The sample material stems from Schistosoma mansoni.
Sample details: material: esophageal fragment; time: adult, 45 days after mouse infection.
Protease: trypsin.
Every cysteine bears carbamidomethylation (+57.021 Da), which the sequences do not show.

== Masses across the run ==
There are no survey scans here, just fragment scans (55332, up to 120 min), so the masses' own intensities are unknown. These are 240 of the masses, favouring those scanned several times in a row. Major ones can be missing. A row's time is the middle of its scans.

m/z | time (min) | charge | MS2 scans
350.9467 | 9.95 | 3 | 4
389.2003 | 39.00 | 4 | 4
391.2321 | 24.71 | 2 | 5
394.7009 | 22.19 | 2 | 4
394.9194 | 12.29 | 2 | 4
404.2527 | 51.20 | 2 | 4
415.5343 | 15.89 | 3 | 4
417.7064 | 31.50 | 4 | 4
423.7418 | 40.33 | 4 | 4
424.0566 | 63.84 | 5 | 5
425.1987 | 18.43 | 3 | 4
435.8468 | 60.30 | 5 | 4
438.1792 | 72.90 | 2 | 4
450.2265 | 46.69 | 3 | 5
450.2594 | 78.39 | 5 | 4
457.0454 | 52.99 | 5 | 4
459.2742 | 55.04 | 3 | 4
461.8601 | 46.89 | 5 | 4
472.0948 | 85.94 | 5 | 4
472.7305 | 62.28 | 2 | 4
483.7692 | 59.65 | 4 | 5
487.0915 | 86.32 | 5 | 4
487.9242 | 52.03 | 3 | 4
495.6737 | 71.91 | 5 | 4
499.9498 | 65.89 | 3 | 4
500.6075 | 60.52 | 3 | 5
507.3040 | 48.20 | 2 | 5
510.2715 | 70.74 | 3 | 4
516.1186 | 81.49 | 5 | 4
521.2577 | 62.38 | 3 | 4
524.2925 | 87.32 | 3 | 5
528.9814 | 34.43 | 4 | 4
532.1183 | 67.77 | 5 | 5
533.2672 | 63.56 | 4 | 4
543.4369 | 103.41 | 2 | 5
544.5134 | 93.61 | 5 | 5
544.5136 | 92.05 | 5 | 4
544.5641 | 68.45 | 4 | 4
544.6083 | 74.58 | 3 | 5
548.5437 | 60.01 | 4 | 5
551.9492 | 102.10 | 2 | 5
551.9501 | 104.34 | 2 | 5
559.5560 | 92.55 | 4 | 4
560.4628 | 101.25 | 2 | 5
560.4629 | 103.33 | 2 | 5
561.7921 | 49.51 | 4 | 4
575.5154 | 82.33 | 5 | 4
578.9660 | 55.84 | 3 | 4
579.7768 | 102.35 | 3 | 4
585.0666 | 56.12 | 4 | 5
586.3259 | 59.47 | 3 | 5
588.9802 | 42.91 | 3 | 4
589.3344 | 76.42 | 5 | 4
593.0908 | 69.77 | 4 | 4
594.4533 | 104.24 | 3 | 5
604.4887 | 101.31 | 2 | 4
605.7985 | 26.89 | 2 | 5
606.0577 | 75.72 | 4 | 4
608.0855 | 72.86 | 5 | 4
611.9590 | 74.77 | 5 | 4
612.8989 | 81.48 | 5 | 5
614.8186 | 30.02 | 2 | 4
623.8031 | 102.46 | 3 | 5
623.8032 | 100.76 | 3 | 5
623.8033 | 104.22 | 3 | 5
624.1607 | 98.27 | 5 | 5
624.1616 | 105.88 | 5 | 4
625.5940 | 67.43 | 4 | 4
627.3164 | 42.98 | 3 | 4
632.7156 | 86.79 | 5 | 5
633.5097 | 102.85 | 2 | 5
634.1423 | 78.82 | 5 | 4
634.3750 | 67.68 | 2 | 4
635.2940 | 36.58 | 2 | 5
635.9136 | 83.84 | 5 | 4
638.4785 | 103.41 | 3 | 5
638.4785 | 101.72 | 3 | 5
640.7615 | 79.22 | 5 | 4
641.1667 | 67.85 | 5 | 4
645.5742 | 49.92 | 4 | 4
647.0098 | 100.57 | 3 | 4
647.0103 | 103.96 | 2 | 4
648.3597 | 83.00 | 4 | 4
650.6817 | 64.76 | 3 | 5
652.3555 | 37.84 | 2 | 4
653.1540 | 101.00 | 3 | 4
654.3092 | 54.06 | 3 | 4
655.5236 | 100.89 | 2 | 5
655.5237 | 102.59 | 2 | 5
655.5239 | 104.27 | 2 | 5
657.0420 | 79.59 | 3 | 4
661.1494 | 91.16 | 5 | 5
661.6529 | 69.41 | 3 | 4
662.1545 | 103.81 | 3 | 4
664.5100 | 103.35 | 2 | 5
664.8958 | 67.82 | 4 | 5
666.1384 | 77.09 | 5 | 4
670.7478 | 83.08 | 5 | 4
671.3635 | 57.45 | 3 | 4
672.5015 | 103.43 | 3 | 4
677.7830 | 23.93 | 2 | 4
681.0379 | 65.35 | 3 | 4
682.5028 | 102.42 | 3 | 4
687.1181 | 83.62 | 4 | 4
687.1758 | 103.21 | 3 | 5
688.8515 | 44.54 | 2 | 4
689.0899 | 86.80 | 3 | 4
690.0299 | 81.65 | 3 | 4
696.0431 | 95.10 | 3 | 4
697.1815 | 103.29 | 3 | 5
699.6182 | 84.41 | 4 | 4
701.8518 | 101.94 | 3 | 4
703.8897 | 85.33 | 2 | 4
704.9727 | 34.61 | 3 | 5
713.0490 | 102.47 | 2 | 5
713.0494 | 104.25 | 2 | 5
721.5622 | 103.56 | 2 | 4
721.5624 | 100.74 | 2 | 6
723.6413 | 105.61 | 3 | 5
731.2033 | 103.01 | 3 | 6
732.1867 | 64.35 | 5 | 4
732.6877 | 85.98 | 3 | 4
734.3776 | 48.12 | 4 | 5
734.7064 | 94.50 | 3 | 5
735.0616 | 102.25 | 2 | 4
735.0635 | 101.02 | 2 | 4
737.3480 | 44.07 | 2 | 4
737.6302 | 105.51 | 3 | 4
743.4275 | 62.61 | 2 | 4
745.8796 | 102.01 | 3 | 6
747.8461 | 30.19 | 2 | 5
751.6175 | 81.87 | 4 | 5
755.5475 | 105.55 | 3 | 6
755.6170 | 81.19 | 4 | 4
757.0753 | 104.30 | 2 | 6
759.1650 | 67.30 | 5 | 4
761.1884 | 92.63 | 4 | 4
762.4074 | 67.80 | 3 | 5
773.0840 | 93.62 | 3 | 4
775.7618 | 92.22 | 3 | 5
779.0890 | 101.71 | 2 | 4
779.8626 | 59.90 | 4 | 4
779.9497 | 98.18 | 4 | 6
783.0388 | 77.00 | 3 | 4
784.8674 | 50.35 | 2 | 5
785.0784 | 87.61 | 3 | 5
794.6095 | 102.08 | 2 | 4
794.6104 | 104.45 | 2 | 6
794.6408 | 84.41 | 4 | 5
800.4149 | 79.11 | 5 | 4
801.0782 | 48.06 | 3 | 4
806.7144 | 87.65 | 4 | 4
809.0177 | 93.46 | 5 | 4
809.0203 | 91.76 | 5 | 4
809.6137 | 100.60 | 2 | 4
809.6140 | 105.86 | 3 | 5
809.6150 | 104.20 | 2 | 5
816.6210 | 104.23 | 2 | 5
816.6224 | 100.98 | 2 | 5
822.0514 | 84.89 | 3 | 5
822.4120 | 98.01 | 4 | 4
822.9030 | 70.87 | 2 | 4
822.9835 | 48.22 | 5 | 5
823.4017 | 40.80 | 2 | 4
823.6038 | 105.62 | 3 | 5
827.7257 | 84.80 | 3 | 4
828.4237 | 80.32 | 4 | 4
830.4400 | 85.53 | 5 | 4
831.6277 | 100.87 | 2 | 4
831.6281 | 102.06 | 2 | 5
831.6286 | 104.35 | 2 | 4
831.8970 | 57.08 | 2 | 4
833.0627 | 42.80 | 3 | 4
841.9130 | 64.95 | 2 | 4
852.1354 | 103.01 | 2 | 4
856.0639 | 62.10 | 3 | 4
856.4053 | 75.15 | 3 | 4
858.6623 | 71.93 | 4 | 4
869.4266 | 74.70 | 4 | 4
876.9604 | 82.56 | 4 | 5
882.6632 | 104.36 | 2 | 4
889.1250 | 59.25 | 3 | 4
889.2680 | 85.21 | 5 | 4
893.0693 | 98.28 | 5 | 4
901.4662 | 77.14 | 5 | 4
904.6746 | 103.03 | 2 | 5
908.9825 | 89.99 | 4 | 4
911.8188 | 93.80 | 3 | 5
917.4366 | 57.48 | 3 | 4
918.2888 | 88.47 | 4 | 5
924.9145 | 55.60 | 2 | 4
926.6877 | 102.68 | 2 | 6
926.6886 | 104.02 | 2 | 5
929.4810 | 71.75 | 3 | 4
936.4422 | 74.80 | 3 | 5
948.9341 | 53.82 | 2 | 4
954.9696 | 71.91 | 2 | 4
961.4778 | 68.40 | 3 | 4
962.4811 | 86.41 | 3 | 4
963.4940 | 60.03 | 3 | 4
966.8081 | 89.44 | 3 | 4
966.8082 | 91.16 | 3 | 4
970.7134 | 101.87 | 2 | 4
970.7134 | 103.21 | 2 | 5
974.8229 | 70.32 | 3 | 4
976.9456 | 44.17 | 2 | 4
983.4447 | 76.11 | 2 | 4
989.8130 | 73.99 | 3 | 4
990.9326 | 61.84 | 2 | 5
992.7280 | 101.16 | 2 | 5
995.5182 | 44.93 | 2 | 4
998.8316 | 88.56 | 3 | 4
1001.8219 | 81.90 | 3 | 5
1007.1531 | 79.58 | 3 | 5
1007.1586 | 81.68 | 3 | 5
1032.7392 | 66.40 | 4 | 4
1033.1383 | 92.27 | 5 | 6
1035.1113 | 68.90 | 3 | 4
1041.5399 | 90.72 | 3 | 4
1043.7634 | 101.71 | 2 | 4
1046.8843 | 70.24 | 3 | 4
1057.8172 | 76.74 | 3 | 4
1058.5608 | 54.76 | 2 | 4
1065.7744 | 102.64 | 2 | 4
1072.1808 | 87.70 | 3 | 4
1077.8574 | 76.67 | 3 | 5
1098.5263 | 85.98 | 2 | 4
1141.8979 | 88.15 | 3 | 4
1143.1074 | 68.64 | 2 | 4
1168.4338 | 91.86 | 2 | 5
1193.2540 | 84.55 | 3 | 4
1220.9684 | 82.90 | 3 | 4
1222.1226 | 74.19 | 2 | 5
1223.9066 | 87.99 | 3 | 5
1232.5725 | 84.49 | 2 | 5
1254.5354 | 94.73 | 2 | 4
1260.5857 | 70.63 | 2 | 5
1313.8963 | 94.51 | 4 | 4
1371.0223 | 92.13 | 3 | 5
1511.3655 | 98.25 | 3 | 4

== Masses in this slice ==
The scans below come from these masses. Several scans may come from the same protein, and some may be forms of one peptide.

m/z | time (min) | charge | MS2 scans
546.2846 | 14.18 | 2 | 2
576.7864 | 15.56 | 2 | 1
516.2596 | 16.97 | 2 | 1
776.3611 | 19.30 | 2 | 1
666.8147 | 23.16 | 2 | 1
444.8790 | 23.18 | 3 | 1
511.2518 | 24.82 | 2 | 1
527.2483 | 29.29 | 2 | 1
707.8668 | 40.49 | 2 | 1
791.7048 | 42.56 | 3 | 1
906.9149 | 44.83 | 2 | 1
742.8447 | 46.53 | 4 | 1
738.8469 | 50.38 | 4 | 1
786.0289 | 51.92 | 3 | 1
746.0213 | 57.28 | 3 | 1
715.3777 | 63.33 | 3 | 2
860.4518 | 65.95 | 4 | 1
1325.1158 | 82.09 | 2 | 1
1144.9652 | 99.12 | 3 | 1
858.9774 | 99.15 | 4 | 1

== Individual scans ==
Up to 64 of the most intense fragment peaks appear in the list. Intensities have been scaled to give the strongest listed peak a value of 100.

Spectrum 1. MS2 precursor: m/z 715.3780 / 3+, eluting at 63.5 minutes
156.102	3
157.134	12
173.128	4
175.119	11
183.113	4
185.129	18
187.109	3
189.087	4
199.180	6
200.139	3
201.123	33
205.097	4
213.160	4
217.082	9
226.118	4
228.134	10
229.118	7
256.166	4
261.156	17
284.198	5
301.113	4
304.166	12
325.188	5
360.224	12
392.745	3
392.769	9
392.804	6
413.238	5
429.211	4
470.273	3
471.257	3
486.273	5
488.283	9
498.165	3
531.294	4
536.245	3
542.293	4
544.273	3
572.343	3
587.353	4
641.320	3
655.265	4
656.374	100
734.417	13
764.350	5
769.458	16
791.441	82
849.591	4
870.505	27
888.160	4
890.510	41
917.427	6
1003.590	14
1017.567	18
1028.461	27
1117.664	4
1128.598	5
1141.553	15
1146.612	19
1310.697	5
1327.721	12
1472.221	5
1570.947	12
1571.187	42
Top hit: AAISAQGEDGQLLVGFVQVNK (fairly confident, 90%)
Annotation:
- 256.166: b3+
- 261.156: y2+
- 301.113: DGQ internal
- 304.166: VGF internal
- 325.188: b4-H2O+
- 360.224: y3+
- 470.273: y4-H2O+
- 471.257: y4-NH3+
- 488.283: y4+
- 542.293: b6+
- 587.353: y5+
- 734.417: y6+
- 791.441: y7+
- 890.510: y8+
- 1003.590: y9+
- 1028.461: b11+
- 1141.553: b12+

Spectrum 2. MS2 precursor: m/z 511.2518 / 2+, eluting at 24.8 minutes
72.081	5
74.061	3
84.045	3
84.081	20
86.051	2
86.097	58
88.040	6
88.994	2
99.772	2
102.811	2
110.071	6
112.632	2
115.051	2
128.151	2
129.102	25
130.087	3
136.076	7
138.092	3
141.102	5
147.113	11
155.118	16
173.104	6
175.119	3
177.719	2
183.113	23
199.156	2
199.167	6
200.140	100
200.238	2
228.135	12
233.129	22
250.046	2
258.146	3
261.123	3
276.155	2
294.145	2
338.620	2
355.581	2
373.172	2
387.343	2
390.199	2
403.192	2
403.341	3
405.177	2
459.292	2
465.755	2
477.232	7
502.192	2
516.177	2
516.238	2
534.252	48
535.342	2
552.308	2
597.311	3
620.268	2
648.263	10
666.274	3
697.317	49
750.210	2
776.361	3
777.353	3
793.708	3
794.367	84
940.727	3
Top hit: NLPYGSNEK (confident, 99%)
Annotation:
- 84.045: E-H2O immonium
- 84.081: K-NH3 immonium
- 86.097: L/I immonium
- 129.102: y1-H2O+
- 130.087: y1-NH3+
- 136.076: Y immonium
- 147.113: y1+
- 200.140: a2+
- 228.135: b2+
- 233.129: PY-CO internal
- 258.146: y2-H2O+
- 261.123: PY internal
- 276.155: y2+
- 373.172: y3-NH3+
- 390.199: y3+
- 405.177: PYGS internal
- 477.232: y4+
- 516.238: y5-H2O+
- 534.252: y5+
- 648.263: PYGSNE internal
- 697.317: y6+
- 776.361: y7-H2O+
- 794.367: y7+

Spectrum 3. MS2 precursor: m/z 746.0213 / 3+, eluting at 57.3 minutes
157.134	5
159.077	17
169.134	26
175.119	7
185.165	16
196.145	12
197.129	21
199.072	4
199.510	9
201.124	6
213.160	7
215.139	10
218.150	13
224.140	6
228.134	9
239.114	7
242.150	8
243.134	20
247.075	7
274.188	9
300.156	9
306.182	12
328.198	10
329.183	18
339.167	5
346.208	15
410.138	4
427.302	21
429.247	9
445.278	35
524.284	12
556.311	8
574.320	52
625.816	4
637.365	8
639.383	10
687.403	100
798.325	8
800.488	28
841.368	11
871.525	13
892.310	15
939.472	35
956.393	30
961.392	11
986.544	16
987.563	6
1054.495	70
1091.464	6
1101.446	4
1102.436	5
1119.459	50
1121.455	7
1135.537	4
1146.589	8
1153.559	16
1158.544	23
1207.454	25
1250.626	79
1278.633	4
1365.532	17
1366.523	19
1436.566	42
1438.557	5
Top hit: SASEVTHEDYMDAILEVQAK (confident, 99%)
Annotation:
- 159.077: b2+
- 201.124: y2-NH3+
- 215.139: LE-CO internal
- 218.150: y2+
- 228.134: VQ internal
- 239.114: TH internal
- 243.134: LE internal
- 247.075: MD internal
- 300.156: DAI internal
- 328.198: y3-H2O+
- 329.183: y3-NH3+
- 346.208: y3+
- 410.138: DYM internal
- 445.278: y4+
- 556.311: y5-H2O+
- 574.320: y5+
- 687.403: y6+
- 800.488: y7+
- 841.368: b8+
- 871.525: y8+
- 956.393: b9+
- 986.544: y9+
- 1091.464: a10+
- 1101.446: b10-H2O+
- 1119.459: b10+
- 1365.532: b12+
- 1366.523: b12+ M+1
- 1436.566: b13+
Likely interfering peptide: QLPVDGNMITFTR, 2+, precursor 746.39. Ions: y1+ 175.119, b2+ 242.150, y4+ 524.284, y5+ 637.365, y8+ 939.472, y9+ 1054.495, y11+ 1250.626

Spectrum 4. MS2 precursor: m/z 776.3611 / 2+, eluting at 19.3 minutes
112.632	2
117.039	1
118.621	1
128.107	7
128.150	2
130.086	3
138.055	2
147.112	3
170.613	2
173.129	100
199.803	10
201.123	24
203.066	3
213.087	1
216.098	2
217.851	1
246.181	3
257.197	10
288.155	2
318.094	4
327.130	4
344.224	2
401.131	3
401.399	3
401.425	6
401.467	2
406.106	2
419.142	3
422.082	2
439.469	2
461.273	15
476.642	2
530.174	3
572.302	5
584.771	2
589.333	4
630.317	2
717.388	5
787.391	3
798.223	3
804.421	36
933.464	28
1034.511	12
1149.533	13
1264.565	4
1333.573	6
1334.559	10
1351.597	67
Top hit: TVSDDTESQQSQVK (confident, 99%)
Annotation:
- 130.086: y1-NH3+
- 147.112: y1+
- 173.129: a2+
- 201.123: b2+
- 203.066: SD internal
- 216.098: SQ internal
- 246.181: y2+
- 288.155: b3+
- 318.094: SDD internal
- 419.142: SDDT internal
- 461.273: y4+
- 572.302: y5-NH3+
- 589.333: y5+
- 717.388: y6+
- 787.391: y7-NH3+
- 804.421: y7+
- 933.464: y8+
- 1034.511: y9+
- 1149.533: y10+
- 1264.565: y11+
- 1334.559: y12-NH3+
- 1351.597: y12+

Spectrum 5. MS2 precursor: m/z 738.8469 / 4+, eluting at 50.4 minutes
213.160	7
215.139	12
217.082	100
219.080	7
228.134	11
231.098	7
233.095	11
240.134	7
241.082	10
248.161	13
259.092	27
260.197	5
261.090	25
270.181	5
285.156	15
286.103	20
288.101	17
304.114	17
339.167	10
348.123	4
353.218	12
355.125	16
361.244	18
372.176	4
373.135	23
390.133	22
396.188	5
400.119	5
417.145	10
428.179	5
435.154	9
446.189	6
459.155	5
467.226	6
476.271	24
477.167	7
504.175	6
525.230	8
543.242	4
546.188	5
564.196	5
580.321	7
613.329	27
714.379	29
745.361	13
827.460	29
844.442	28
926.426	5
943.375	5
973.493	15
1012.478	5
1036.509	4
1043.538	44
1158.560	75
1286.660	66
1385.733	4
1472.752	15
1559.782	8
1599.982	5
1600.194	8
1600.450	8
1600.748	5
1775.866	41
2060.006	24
Top hit: SESSMEELNGIDTSSVKDSELTHDLTK (confident, 99%)
Annotation:
- 215.139: LT internal
- 217.082: b2+
- 219.080: SM internal
- 228.134: LN internal
- 231.098: EE-CO internal
- 233.095: ME-CO internal
- 241.082: EE-H2O internal
- 248.161: y2+
- 259.092: EE internal
- 261.090: ME internal
- 285.156: LNG internal
- 286.103: b3-H2O+
- 304.114: b3+
- 348.123: SME internal
- 361.244: y3+
- 372.176: EEL internal
- 373.135: b4-H2O+
- 390.133: MEE internal
- 435.154: ESSM internal
- 467.226: LTHD internal
- 476.271: y4+
- 477.167: SMEE internal
- 504.175: b5-H2O+
- 613.329: y5+
- 714.379: y6+
- 827.460: y7+
- 973.493: y18++
- 1043.538: y9+
- 1158.560: y10+
- 1286.660: y11+
- 1385.733: y12+
- 1472.752: y13+
- 1559.782: y14+
- 1775.866: y16+
- 2060.006: y19+

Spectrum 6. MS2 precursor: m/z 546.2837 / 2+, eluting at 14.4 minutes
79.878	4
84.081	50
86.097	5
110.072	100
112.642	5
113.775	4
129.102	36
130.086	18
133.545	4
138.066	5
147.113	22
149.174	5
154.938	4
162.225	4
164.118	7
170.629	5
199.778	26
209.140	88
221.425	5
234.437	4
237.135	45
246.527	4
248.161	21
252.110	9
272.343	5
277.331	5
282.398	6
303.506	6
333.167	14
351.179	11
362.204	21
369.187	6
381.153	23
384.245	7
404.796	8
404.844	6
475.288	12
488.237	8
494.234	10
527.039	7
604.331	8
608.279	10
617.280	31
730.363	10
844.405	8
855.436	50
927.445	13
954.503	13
Top hit: HVNHEINTK (confident, 99%)
Annotation:
- 84.081: K-NH3 immonium
- 86.097: L/I immonium
- 110.072: H immonium
- 129.102: y1-H2O+
- 130.086: y1-NH3+
- 147.113: y1+
- 209.140: a2+
- 237.135: b2+
- 248.161: y2+
- 252.110: NH internal
- 333.167: b3-H2O+
- 351.179: b3+
- 362.204: y3+
- 381.153: NHE internal
- 475.288: y4+
- 488.237: b4+
- 494.234: NHEI internal
- 604.331: y5+
- 617.280: b5+
- 730.363: b6+
- 844.405: b7+
- 855.436: y7+
- 927.445: b8-H2O+
- 954.503: y8+

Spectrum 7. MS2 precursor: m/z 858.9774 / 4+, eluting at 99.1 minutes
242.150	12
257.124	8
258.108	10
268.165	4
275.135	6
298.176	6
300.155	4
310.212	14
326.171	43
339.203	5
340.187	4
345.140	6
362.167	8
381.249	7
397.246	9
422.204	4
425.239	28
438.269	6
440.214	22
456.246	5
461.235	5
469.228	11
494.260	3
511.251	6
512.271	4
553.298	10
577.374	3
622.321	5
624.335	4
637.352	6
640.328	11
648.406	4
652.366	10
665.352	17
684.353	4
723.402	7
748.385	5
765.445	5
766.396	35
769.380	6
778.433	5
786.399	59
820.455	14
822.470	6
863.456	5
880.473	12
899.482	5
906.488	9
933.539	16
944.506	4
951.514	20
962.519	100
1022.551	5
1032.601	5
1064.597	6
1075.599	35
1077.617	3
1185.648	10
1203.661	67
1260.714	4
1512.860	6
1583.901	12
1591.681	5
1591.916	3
Top hit: TPVPIEEPVIQPLVAPVAGDIVLDAIPEVVSQQ (fairly confident, 90%)
Annotation:
- 242.150: IQ internal
- 257.124: y2-H2O+
- 258.108: y2-NH3+
- 268.165: VAP internal
- 275.135: y2+
- 298.176: b3+
- 300.155: LDA internal
- 310.212: VPI internal
- 326.171: EPV internal
- 339.203: IQP internal
- 340.187: PIE internal
- 345.140: y3-NH3+
- 362.167: y3+
- 381.249: PLVA internal
- 425.239: PEVV internal
- 438.269: PVIQ internal
- 440.214: PVAGD internal
- 461.235: y4+
- 469.228: PIEE internal
- 512.271: PEVVS internal
- 553.298: PVAGDI internal
- 577.374: PLVAPV internal
- 637.352: b6+
- 640.328: PEVVSQ internal
- 648.406: PVIQPL internal
- 665.352: PVPIEE internal
- 748.385: b7-H2O+
- 766.396: b7+
- 786.399: y7+
- 863.456: b8+
- 899.482: y8+
- 944.506: b9-H2O+
- 962.519: b9+
- 1075.599: b10+
- 1185.648: b11-H2O+
- 1203.661: b11+
- 1512.860: b14+
- 1583.901: b15+

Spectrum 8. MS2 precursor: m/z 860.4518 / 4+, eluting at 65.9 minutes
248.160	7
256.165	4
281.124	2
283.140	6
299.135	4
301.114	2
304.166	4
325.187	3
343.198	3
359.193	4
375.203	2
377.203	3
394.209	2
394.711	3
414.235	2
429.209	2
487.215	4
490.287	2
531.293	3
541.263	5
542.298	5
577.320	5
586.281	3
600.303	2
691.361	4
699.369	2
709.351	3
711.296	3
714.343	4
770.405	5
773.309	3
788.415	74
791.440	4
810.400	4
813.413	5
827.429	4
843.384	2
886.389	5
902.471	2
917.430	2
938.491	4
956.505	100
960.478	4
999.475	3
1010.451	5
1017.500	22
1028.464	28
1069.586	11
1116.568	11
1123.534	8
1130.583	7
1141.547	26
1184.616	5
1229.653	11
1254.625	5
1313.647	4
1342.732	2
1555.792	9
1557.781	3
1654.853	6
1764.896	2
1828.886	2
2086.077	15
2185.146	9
Against scan 1, the neutral mass is about 1294.67 Da heavier. The peaks in common include scan 1's b3+, b6+, b11+ and b12+. Shifted by that mass: scan 1's y2+ to 1555.792 (y14+ here), y7+ to 2086.077 (y19+ here), y8+ to 2185.146 (y20+ here).
Top hit: AAISAQGEDGQLLVGFVQVNKEDLPAPNSLETK (confident, 99%)
Annotation:
- 248.160: y2+
- 256.165: b3+
- 281.124: PNS-H2O internal
- 283.140: APN internal
- 299.135: PNS internal
- 301.114: DGQ internal
- 304.166: VGF internal
- 325.187: b4-H2O+
- 343.198: b4+
- 359.193: y3-H2O+
- 375.203: FVQ internal
- 377.203: y3+
- 394.711: y7++
- 414.235: b5+
- 487.215: NKED internal
- 490.287: y4+
- 541.263: PNSLE internal
- 542.298: b6+
- 577.320: y5+
- 691.361: y6+
- 770.405: y7-H2O+
- 788.415: y7+
- 843.384: b9+
- 938.491: y9-H2O+
- 956.505: y9+
- 1010.451: b11-H2O+
- 1028.464: b11+
- 1069.586: y10+
- 1123.534: b12-H2O+
- 1141.547: b12+
- 1184.616: y11+
- 1254.625: b13+
- 1313.647: y12+
- 1555.792: y14+
- 1557.781: b16+
- 1654.853: y15+
- 1764.896: y16-H2O+
- 2086.077: y19+
- 2185.146: y20+

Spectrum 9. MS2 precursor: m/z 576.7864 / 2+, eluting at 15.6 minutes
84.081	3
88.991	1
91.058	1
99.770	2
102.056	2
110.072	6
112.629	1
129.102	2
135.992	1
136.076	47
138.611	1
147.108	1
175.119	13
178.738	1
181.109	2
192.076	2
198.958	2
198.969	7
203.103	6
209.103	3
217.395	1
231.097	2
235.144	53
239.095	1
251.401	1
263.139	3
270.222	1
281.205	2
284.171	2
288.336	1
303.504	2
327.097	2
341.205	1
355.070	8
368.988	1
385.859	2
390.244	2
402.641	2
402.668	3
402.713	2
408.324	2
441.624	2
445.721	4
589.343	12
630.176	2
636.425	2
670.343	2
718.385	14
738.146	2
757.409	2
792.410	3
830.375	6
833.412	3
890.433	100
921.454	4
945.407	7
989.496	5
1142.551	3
Top hit: not identified

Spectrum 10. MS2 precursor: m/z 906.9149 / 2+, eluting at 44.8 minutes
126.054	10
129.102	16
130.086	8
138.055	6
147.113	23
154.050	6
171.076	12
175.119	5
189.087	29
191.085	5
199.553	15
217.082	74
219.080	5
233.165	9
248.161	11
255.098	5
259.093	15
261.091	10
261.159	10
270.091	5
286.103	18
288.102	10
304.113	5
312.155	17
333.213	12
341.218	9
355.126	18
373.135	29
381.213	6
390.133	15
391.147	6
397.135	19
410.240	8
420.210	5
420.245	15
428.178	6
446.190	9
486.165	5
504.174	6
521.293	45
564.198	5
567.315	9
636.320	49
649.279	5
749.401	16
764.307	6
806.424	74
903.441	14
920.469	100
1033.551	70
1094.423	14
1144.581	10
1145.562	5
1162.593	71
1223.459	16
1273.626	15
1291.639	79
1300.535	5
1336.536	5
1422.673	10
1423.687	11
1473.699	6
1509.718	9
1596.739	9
Against scan 5, the neutral mass is about 1139.54 Da lighter. Shared peaks include scan 5's b2+ and b3+. Moved by the same mass: scan 5's y11+ to 147.113 (y1+ here), y13+ to 333.213 (y3+ here), y14+ to 420.245 (y4+ here), y16+ to 636.320 (y6+ here), y19+ to 920.469 (y9+ here).
Top hit: SESSMEELNGIDTSSVK (confident, 99%)
Annotation:
- 129.102: y1-H2O+
- 130.086: y1-NH3+
- 147.113: y1+
- 189.087: a2+
- 191.085: SM-CO internal
- 217.082: b2+
- 219.080: SM internal
- 259.093: EE internal
- 261.091: ME internal
- 286.103: b3-H2O+
- 304.113: b3+
- 333.213: y3+
- 373.135: b4-H2O+
- 390.133: MEE internal
- 391.147: b4+
- 420.245: y4+
- 504.174: b5-H2O+
- 521.293: y5+
- 636.320: y6+
- 749.401: y7+
- 806.424: y8+
- 903.441: y9-NH3+
- 920.469: y9+
- 1033.551: y10+
- 1144.581: y11-H2O+
- 1145.562: y11-NH3+
- 1162.593: y11+
- 1273.626: y12-H2O+
- 1291.639: y12+
- 1422.673: y13+
- 1423.687: y13+ M+1
- 1509.718: y14+
- 1596.739: y15+

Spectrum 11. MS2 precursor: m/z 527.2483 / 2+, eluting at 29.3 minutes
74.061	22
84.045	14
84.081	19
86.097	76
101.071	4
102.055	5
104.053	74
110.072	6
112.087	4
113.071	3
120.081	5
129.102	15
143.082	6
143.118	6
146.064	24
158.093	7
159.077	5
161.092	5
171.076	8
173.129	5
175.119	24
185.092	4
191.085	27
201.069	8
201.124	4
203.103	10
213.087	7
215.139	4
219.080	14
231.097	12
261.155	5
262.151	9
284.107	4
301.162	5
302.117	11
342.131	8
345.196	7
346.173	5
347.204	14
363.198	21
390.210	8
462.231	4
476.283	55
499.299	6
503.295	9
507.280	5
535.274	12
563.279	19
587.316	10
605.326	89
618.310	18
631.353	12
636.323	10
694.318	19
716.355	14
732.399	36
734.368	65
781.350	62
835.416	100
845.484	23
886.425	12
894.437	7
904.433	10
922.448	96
Top hit: MSTEELTSR (confident, 99%)
Annotation:
- 74.061: T immonium
- 84.045: E-H2O immonium
- 86.097: L/I immonium
- 102.055: E immonium
- 104.053: M immonium
- 112.087: R-NH3 immonium
- 158.093: y1-NH3+
- 175.119: y1+
- 191.085: a2+
- 201.069: b2-H2O+
- 203.103: TE-CO internal
- 213.087: TE-H2O internal
- 215.139: LT internal
- 219.080: b2+
- 231.097: TE internal
- 262.151: y2+
- 302.117: b3-H2O+
- 346.173: y3-NH3+
- 363.198: y3+
- 476.283: y4+
- 587.316: y5-H2O+
- 605.326: y5+
- 716.355: y6-H2O+
- 734.368: y6+
- 835.416: y7+
- 904.433: y8-H2O+
- 922.448: y8+
Likely interfering peptide: SGRPHTVLTQINTR, 3+, precursor 527.29. Ions: b3+ 301.162, y3+ 390.210, y4+ 503.295, b5+ 535.274, y5+ 631.353, b6+ 636.323, y6+ 732.399, y7+ 845.484

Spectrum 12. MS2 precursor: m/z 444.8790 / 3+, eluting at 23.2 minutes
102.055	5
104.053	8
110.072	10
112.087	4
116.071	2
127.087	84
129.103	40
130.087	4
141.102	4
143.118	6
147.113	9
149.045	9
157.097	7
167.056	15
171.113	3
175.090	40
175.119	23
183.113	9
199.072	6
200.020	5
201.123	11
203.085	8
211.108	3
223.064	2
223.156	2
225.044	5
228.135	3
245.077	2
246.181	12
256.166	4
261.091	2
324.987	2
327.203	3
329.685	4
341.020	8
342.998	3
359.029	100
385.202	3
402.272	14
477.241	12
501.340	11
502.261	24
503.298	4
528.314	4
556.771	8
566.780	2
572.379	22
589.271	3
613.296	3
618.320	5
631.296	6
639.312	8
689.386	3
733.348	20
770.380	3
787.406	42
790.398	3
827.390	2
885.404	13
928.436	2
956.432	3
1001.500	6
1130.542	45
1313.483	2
Top hit: AMEVDERPTER (confident, 99%)
Annotation:
- 102.055: E immonium
- 104.053: M immonium
- 112.087: R-NH3 immonium
- 175.090: a2+
- 175.119: y1+
- 203.085: b2+
- 329.685: y5++
- 385.202: y6-H2O++
- 502.261: y4+
- 556.771: y9-H2O++
- 631.296: y10++
- 770.380: y6-NH3+
- 787.406: y6+
- 885.404: y7-NH3+
- 1001.500: y8+
- 1130.542: y9+

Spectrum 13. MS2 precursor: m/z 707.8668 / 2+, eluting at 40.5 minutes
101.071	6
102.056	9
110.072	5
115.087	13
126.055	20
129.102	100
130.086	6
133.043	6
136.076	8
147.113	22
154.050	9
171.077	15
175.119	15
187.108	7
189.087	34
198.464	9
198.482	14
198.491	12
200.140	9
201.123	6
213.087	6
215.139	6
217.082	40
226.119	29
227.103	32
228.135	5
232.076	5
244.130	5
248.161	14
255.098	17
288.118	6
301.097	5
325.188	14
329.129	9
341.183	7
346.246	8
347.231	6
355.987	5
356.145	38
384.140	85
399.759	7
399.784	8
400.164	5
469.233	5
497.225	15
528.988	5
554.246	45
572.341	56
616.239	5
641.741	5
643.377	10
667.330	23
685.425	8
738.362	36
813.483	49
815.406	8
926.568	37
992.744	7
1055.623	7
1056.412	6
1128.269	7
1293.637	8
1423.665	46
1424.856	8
Top hit: no confident match

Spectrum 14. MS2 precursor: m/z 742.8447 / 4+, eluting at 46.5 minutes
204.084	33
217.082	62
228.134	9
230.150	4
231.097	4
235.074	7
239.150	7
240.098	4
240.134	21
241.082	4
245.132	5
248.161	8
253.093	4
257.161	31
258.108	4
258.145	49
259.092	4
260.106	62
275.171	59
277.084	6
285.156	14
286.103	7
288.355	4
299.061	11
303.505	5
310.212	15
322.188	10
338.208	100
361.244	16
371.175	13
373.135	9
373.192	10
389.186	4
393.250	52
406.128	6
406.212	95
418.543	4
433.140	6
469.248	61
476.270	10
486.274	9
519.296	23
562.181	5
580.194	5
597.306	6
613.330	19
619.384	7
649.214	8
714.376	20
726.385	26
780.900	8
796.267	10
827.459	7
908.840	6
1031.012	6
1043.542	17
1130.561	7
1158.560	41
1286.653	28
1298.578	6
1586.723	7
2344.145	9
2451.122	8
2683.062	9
Compared with scan 5, this peptide measures about 15.99 Da heavier. Shared peaks include scan 5's y3+, y4+, y5+, y6+, y7+, y9+, y10+ and y11+.
Top hit: SESSM(+15.99)EELNGIDTSSVKDSELTHDLTK (fairly confident, 90%)
Annotation:
- 217.082: b2+
- 230.150: y2-H2O+
- 248.161: y2+
- 285.156: LNG internal
- 286.103: b3-H2O+
- 361.244: y3+
- 373.135: b4-H2O+
- 406.128: M(+15.99)EE internal
- 476.270: y4+
- 613.330: y5+
- 649.214: b6-H2O+
- 714.376: y6+
- 796.267: b7+
- 827.459: y7+
- 1043.542: y9+
- 1158.560: y10+
- 1286.653: y11+

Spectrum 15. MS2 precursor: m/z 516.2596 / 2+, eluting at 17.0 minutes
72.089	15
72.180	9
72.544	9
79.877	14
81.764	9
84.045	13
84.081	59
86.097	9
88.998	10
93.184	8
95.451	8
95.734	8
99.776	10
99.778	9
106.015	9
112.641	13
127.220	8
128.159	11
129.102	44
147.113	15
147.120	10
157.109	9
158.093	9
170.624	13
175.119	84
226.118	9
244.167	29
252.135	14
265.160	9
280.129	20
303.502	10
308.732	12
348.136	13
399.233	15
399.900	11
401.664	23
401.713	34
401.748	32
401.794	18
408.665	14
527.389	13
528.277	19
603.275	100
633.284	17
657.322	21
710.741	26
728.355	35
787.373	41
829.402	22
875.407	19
Top hit: RLEEEAER (confident, 99%)
Annotation:
- 84.045: E-H2O immonium
- 86.097: L/I immonium
- 157.109: y1-H2O+
- 158.093: y1-NH3+
- 175.119: y1+
- 399.233: b3+
- 528.277: b4+
- 633.284: y5+
- 657.322: b5+
- 728.355: b6+
- 875.407: y7+

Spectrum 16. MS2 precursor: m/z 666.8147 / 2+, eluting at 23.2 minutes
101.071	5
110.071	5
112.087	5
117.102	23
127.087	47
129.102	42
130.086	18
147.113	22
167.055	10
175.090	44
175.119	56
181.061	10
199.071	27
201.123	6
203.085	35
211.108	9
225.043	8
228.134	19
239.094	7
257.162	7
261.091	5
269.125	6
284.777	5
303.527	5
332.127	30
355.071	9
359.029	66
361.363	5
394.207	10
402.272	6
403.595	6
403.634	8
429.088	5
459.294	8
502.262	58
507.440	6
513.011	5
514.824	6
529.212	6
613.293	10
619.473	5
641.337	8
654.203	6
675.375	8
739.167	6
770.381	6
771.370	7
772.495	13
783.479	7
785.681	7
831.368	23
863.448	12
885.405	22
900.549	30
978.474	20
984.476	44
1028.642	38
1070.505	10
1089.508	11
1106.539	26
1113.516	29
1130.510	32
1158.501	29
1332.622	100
Same neutral mass as scan 12, at another charge and at about the same time. Recurring here: scan 12's b2+, y1+ and y4+.
Top hit: AMEVDERPTER (confident, 99%)
Annotation:
- 112.087: R-NH3 immonium
- 175.090: a2+
- 175.119: y1+
- 203.085: b2+
- 332.127: b3+
- 394.207: y6++
- 502.262: y4+
- 641.337: y5-NH3+
- 770.381: y6-NH3+
- 831.368: b7+
- 885.405: y7-NH3+
- 984.476: y8-NH3+
- 1113.516: y9-NH3+
- 1130.510: a10+
- 1158.501: b10+
- 1332.622: prec+
Likely interfering peptide: VQQDSTTDALQK, 2+, precursor 667.33. Ions: y1+ 147.113, b2+ 228.134, y4+ 459.294, y8+ 863.448, y9+ 978.474, y10+ 1106.539

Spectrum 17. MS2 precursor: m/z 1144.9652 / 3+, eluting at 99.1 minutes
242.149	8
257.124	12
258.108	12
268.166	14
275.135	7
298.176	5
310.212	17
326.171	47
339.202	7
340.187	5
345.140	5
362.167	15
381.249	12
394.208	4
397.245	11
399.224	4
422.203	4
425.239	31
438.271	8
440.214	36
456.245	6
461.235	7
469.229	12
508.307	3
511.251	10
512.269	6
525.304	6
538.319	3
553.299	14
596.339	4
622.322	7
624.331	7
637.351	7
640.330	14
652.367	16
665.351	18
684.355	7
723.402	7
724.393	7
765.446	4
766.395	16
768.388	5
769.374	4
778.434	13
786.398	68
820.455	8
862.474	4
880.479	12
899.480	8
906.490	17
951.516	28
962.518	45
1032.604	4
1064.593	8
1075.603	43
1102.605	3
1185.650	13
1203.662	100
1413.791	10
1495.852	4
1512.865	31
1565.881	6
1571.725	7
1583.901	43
Same neutral mass as scan 7, at another charge and at about the same time. The peaks in common include scan 7's b11+, b14+, b15+, y2+, y3+, y4+, y7+ and y8+.
Top hit: TPVPIEEPVIQPLVAPVAGDIVLDAIPEVVSQQ (fairly confident, 90%)
Annotation:
- 242.149: IQ internal
- 257.124: y2-H2O+
- 258.108: y2-NH3+
- 268.166: VAP internal
- 275.135: y2+
- 298.176: b3+
- 310.212: VPI internal
- 326.171: EPV internal
- 339.202: IQP internal
- 340.187: PIE internal
- 345.140: y3-NH3+
- 362.167: y3+
- 381.249: PLVA internal
- 399.224: VLDA internal
- 425.239: PEVV internal
- 438.271: PVIQ internal
- 440.214: PVAGD internal
- 461.235: y4+
- 469.229: PIEE internal
- 508.307: b5+
- 512.269: PEVVS internal
- 553.299: PVAGDI internal
- 637.351: b6+
- 640.330: PEVVSQ internal
- 665.351: PVPIEE internal
- 766.395: b7+
- 768.388: y7-H2O+
- 769.374: y7-NH3+
- 786.398: y7+
- 899.480: y8+
- 962.518: b9+
- 1075.603: b10+
- 1185.650: b11-H2O+
- 1203.662: b11+
- 1413.791: b13+
- 1512.865: b14+
- 1565.881: b15-H2O+
- 1583.901: b15+

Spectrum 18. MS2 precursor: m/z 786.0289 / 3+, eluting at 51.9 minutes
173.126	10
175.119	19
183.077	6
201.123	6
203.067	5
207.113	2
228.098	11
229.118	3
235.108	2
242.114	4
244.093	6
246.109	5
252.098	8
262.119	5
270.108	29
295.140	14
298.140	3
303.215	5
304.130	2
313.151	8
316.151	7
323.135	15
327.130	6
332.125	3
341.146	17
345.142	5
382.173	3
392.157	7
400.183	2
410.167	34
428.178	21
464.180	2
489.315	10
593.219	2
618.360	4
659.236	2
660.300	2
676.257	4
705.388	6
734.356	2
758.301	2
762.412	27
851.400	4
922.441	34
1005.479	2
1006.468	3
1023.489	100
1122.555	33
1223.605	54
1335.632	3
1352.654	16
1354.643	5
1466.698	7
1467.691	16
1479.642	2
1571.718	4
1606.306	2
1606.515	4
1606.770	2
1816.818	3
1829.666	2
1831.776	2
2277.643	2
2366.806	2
Top hit: (-17.03)-QASASLDSFNETVTCGSESVKR (confident, 99%)
Annotation:
- 175.119: y1+
- 183.077: b2+
- 201.123: SL internal
- 203.067: DS internal
- 207.113: SF-CO internal
- 228.098: SAS-H2O internal
- 229.118: LD internal
- 235.108: SF internal
- 242.114: a3+
- 244.093: NE internal
- 246.109: SAS internal
- 252.098: b3-H2O+
- 262.119: FN internal
- 270.108: b3+
- 298.140: SLD-H2O internal
- 303.215: y2+
- 313.151: a4+
- 316.151: SLD internal
- 323.135: b4-H2O+
- 327.130: NET-H2O internal
- 341.146: b4+
- 345.142: NET internal
- 400.183: a5+
- 410.167: b5-H2O+
- 428.178: b5+
- 464.180: DSFN internal
- 489.315: y4+
- 618.360: y5+
- 705.388: y6+
- 762.412: y7+
- 922.441: y8+
- 1005.479: y9-H2O+
- 1006.468: y9-NH3+
- 1023.489: y9+
- 1122.555: y10+
- 1223.605: y11+
- 1335.632: y12-NH3+
- 1352.654: y12+
- 1466.698: y13+

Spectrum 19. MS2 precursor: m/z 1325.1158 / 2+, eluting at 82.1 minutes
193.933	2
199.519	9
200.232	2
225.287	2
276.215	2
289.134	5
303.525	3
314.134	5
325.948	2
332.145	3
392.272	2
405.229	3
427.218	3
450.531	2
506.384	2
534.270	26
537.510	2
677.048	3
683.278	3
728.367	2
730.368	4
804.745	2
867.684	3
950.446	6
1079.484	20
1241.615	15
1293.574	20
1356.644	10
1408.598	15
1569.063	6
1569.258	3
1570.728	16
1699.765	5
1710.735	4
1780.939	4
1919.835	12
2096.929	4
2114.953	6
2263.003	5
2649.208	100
Top hit: (+42.01)-TSTIERPIWDDVDEAMVDEVMR (fairly confident, 90%)
Annotation:
- 289.134: y2-NH3+
- 314.134: b3-H2O+
- 332.145: b3+
- 405.229: y3+
- 427.218: b4-H2O+
- 534.270: y4+
- 728.367: b12++
- 730.368: b6+
- 950.446: y8+
- 1079.484: y9+
- 1241.615: b10+
- 1293.574: y11+
- 1356.644: b11+
- 1408.598: y12+
- 1570.728: b13+
- 1699.765: b14+
- 1919.835: y16+
- 2649.208: prec+

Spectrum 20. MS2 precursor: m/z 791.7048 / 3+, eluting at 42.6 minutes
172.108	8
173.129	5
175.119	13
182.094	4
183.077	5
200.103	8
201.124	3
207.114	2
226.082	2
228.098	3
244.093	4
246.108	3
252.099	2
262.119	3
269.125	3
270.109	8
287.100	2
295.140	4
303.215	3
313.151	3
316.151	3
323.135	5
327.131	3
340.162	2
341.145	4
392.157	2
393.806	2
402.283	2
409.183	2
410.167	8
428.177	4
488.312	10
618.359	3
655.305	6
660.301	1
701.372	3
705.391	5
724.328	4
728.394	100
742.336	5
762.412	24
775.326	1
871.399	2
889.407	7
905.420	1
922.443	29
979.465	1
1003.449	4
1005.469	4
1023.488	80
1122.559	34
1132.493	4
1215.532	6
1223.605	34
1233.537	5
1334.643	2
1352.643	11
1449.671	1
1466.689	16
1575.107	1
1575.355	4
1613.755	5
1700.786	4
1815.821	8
Compared with scan 18, the neutral mass is about 17.03 Da heavier. Recurring here: scan 18's y6+, y7+, y8+, y9+, y10+, y11+, y12+ and y13+. Shifted by that mass: scan 18's b2+ to 200.103.
Top hit: QASASLDSFNETVTCGSESVKR (confident, 99%)
Annotation:
- 172.108: a2+
- 173.129: SL-CO internal
- 175.119: y1+
- 182.094: b2-H2O+
- 183.077: b2-NH3+
- 200.103: b2+
- 201.124: SL internal
- 226.082: NE-H2O internal
- 228.098: SAS-H2O internal
- 244.093: NE internal
- 246.108: SAS internal
- 262.119: FN internal
- 269.125: b3-H2O+
- 270.109: b3-NH3+
- 303.215: y2+
- 316.151: SLD internal
- 340.162: b4-H2O+
- 341.145: b4-NH3+
- 402.283: y3+
- 428.177: b5-NH3+
- 618.359: y5+
- 655.305: b7-H2O+
- 705.391: y6+
- 742.336: b8-H2O+
- 762.412: y7+
- 889.407: b9-H2O+
- 905.420: y8-NH3+
- 922.443: y8+
- 1003.449: b10-H2O+
- 1023.488: y9+
- 1122.559: y10+
- 1132.493: b11-H2O+
- 1223.605: y11+
- 1233.537: b12-H2O+
- 1334.643: y12-H2O+
- 1352.643: y12+
- 1449.671: y13-NH3+
- 1466.689: y13+
- 1613.755: y14+
- 1700.786: y15+
- 1815.821: y16+

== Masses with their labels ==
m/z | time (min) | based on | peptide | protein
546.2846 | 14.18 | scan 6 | HVNHEINTK | 26S protease regulatory subunit 6a, putative (G4M0R9)
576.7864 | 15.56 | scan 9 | unassigned | -
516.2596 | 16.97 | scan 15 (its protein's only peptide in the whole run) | RLEEEAER | Arginine and glutamate-rich protein 1 (G4V7R8) (rests on one peptide)
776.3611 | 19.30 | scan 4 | TVSDDTESQQSQVK | Mucin-5AC-like (G4VSD6)
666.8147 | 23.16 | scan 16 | AMEVDERPTER | 26S protease regulatory subunit 6a, putative (G4M0R9)
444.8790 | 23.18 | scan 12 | AMEVDERPTER | 26S protease regulatory subunit 6a, putative (G4M0R9)
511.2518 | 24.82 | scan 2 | NLPYGSNEK | Carbonic anhydrase (A0A3Q0KSG2)
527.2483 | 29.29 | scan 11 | MSTEELTSR | 26S protease regulatory subunit 6a, putative (G4M0R9)
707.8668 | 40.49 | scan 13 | unassigned | -
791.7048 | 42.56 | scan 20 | QASASLDSFNETVTCGSESVKR | Mucin-5AC-like (G4VSD6)
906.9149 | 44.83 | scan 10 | SESSMEELNGIDTSSVK | Mucin-5AC-like (G4VSD6)
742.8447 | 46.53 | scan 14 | SESSM(+15.99)EELNGIDTSSVKDSELTHDLTK | Mucin-5AC-like (G4VSD6)
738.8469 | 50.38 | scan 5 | SESSMEELNGIDTSSVKDSELTHDLTK | Mucin-5AC-like (G4VSD6)
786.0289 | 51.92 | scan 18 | (-17.03)-QASASLDSFNETVTCGSESVKR | Mucin-5AC-like (G4VSD6)
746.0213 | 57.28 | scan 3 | SASEVTHEDYMDAILEVQAK | 26S protease regulatory subunit 6a, putative (G4M0R9)
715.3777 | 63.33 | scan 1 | AAISAQGEDGQLLVGFVQVNK | Mucin-5AC-like (G4VSD6)
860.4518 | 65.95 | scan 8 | AAISAQGEDGQLLVGFVQVNKEDLPAPNSLETK | Mucin-5AC-like (G4VSD6)
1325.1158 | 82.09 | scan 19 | (+42.01)-TSTIERPIWDDVDEAMVDEVMR | 26S protease regulatory subunit 6a, putative (G4M0R9)
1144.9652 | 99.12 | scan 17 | TPVPIEEPVIQPLVAPVAGDIVLDAIPEVVSQQ | Mucin-5AC-like (G4VSD6)
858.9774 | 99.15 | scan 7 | TPVPIEEPVIQPLVAPVAGDIVLDAIPEVVSQQ | Mucin-5AC-like (G4VSD6)

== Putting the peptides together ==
- Scans 1, 4, 5, 7, 8, 10, 14, 17, 18 and 20: 7 peptides of Mucin-5AC-like (G4VSD6). These scans cover residues 48-88, 155-209 and 250-282 of its 282 residues.
- Scans 3, 6, 11, 12, 16 and 19: 5 peptides of 26S protease regulatory subunit 6a, putative (G4M0R9). These scans cover residues 2-32, 49-57, 163-173 and 400-419 of its 428 residues.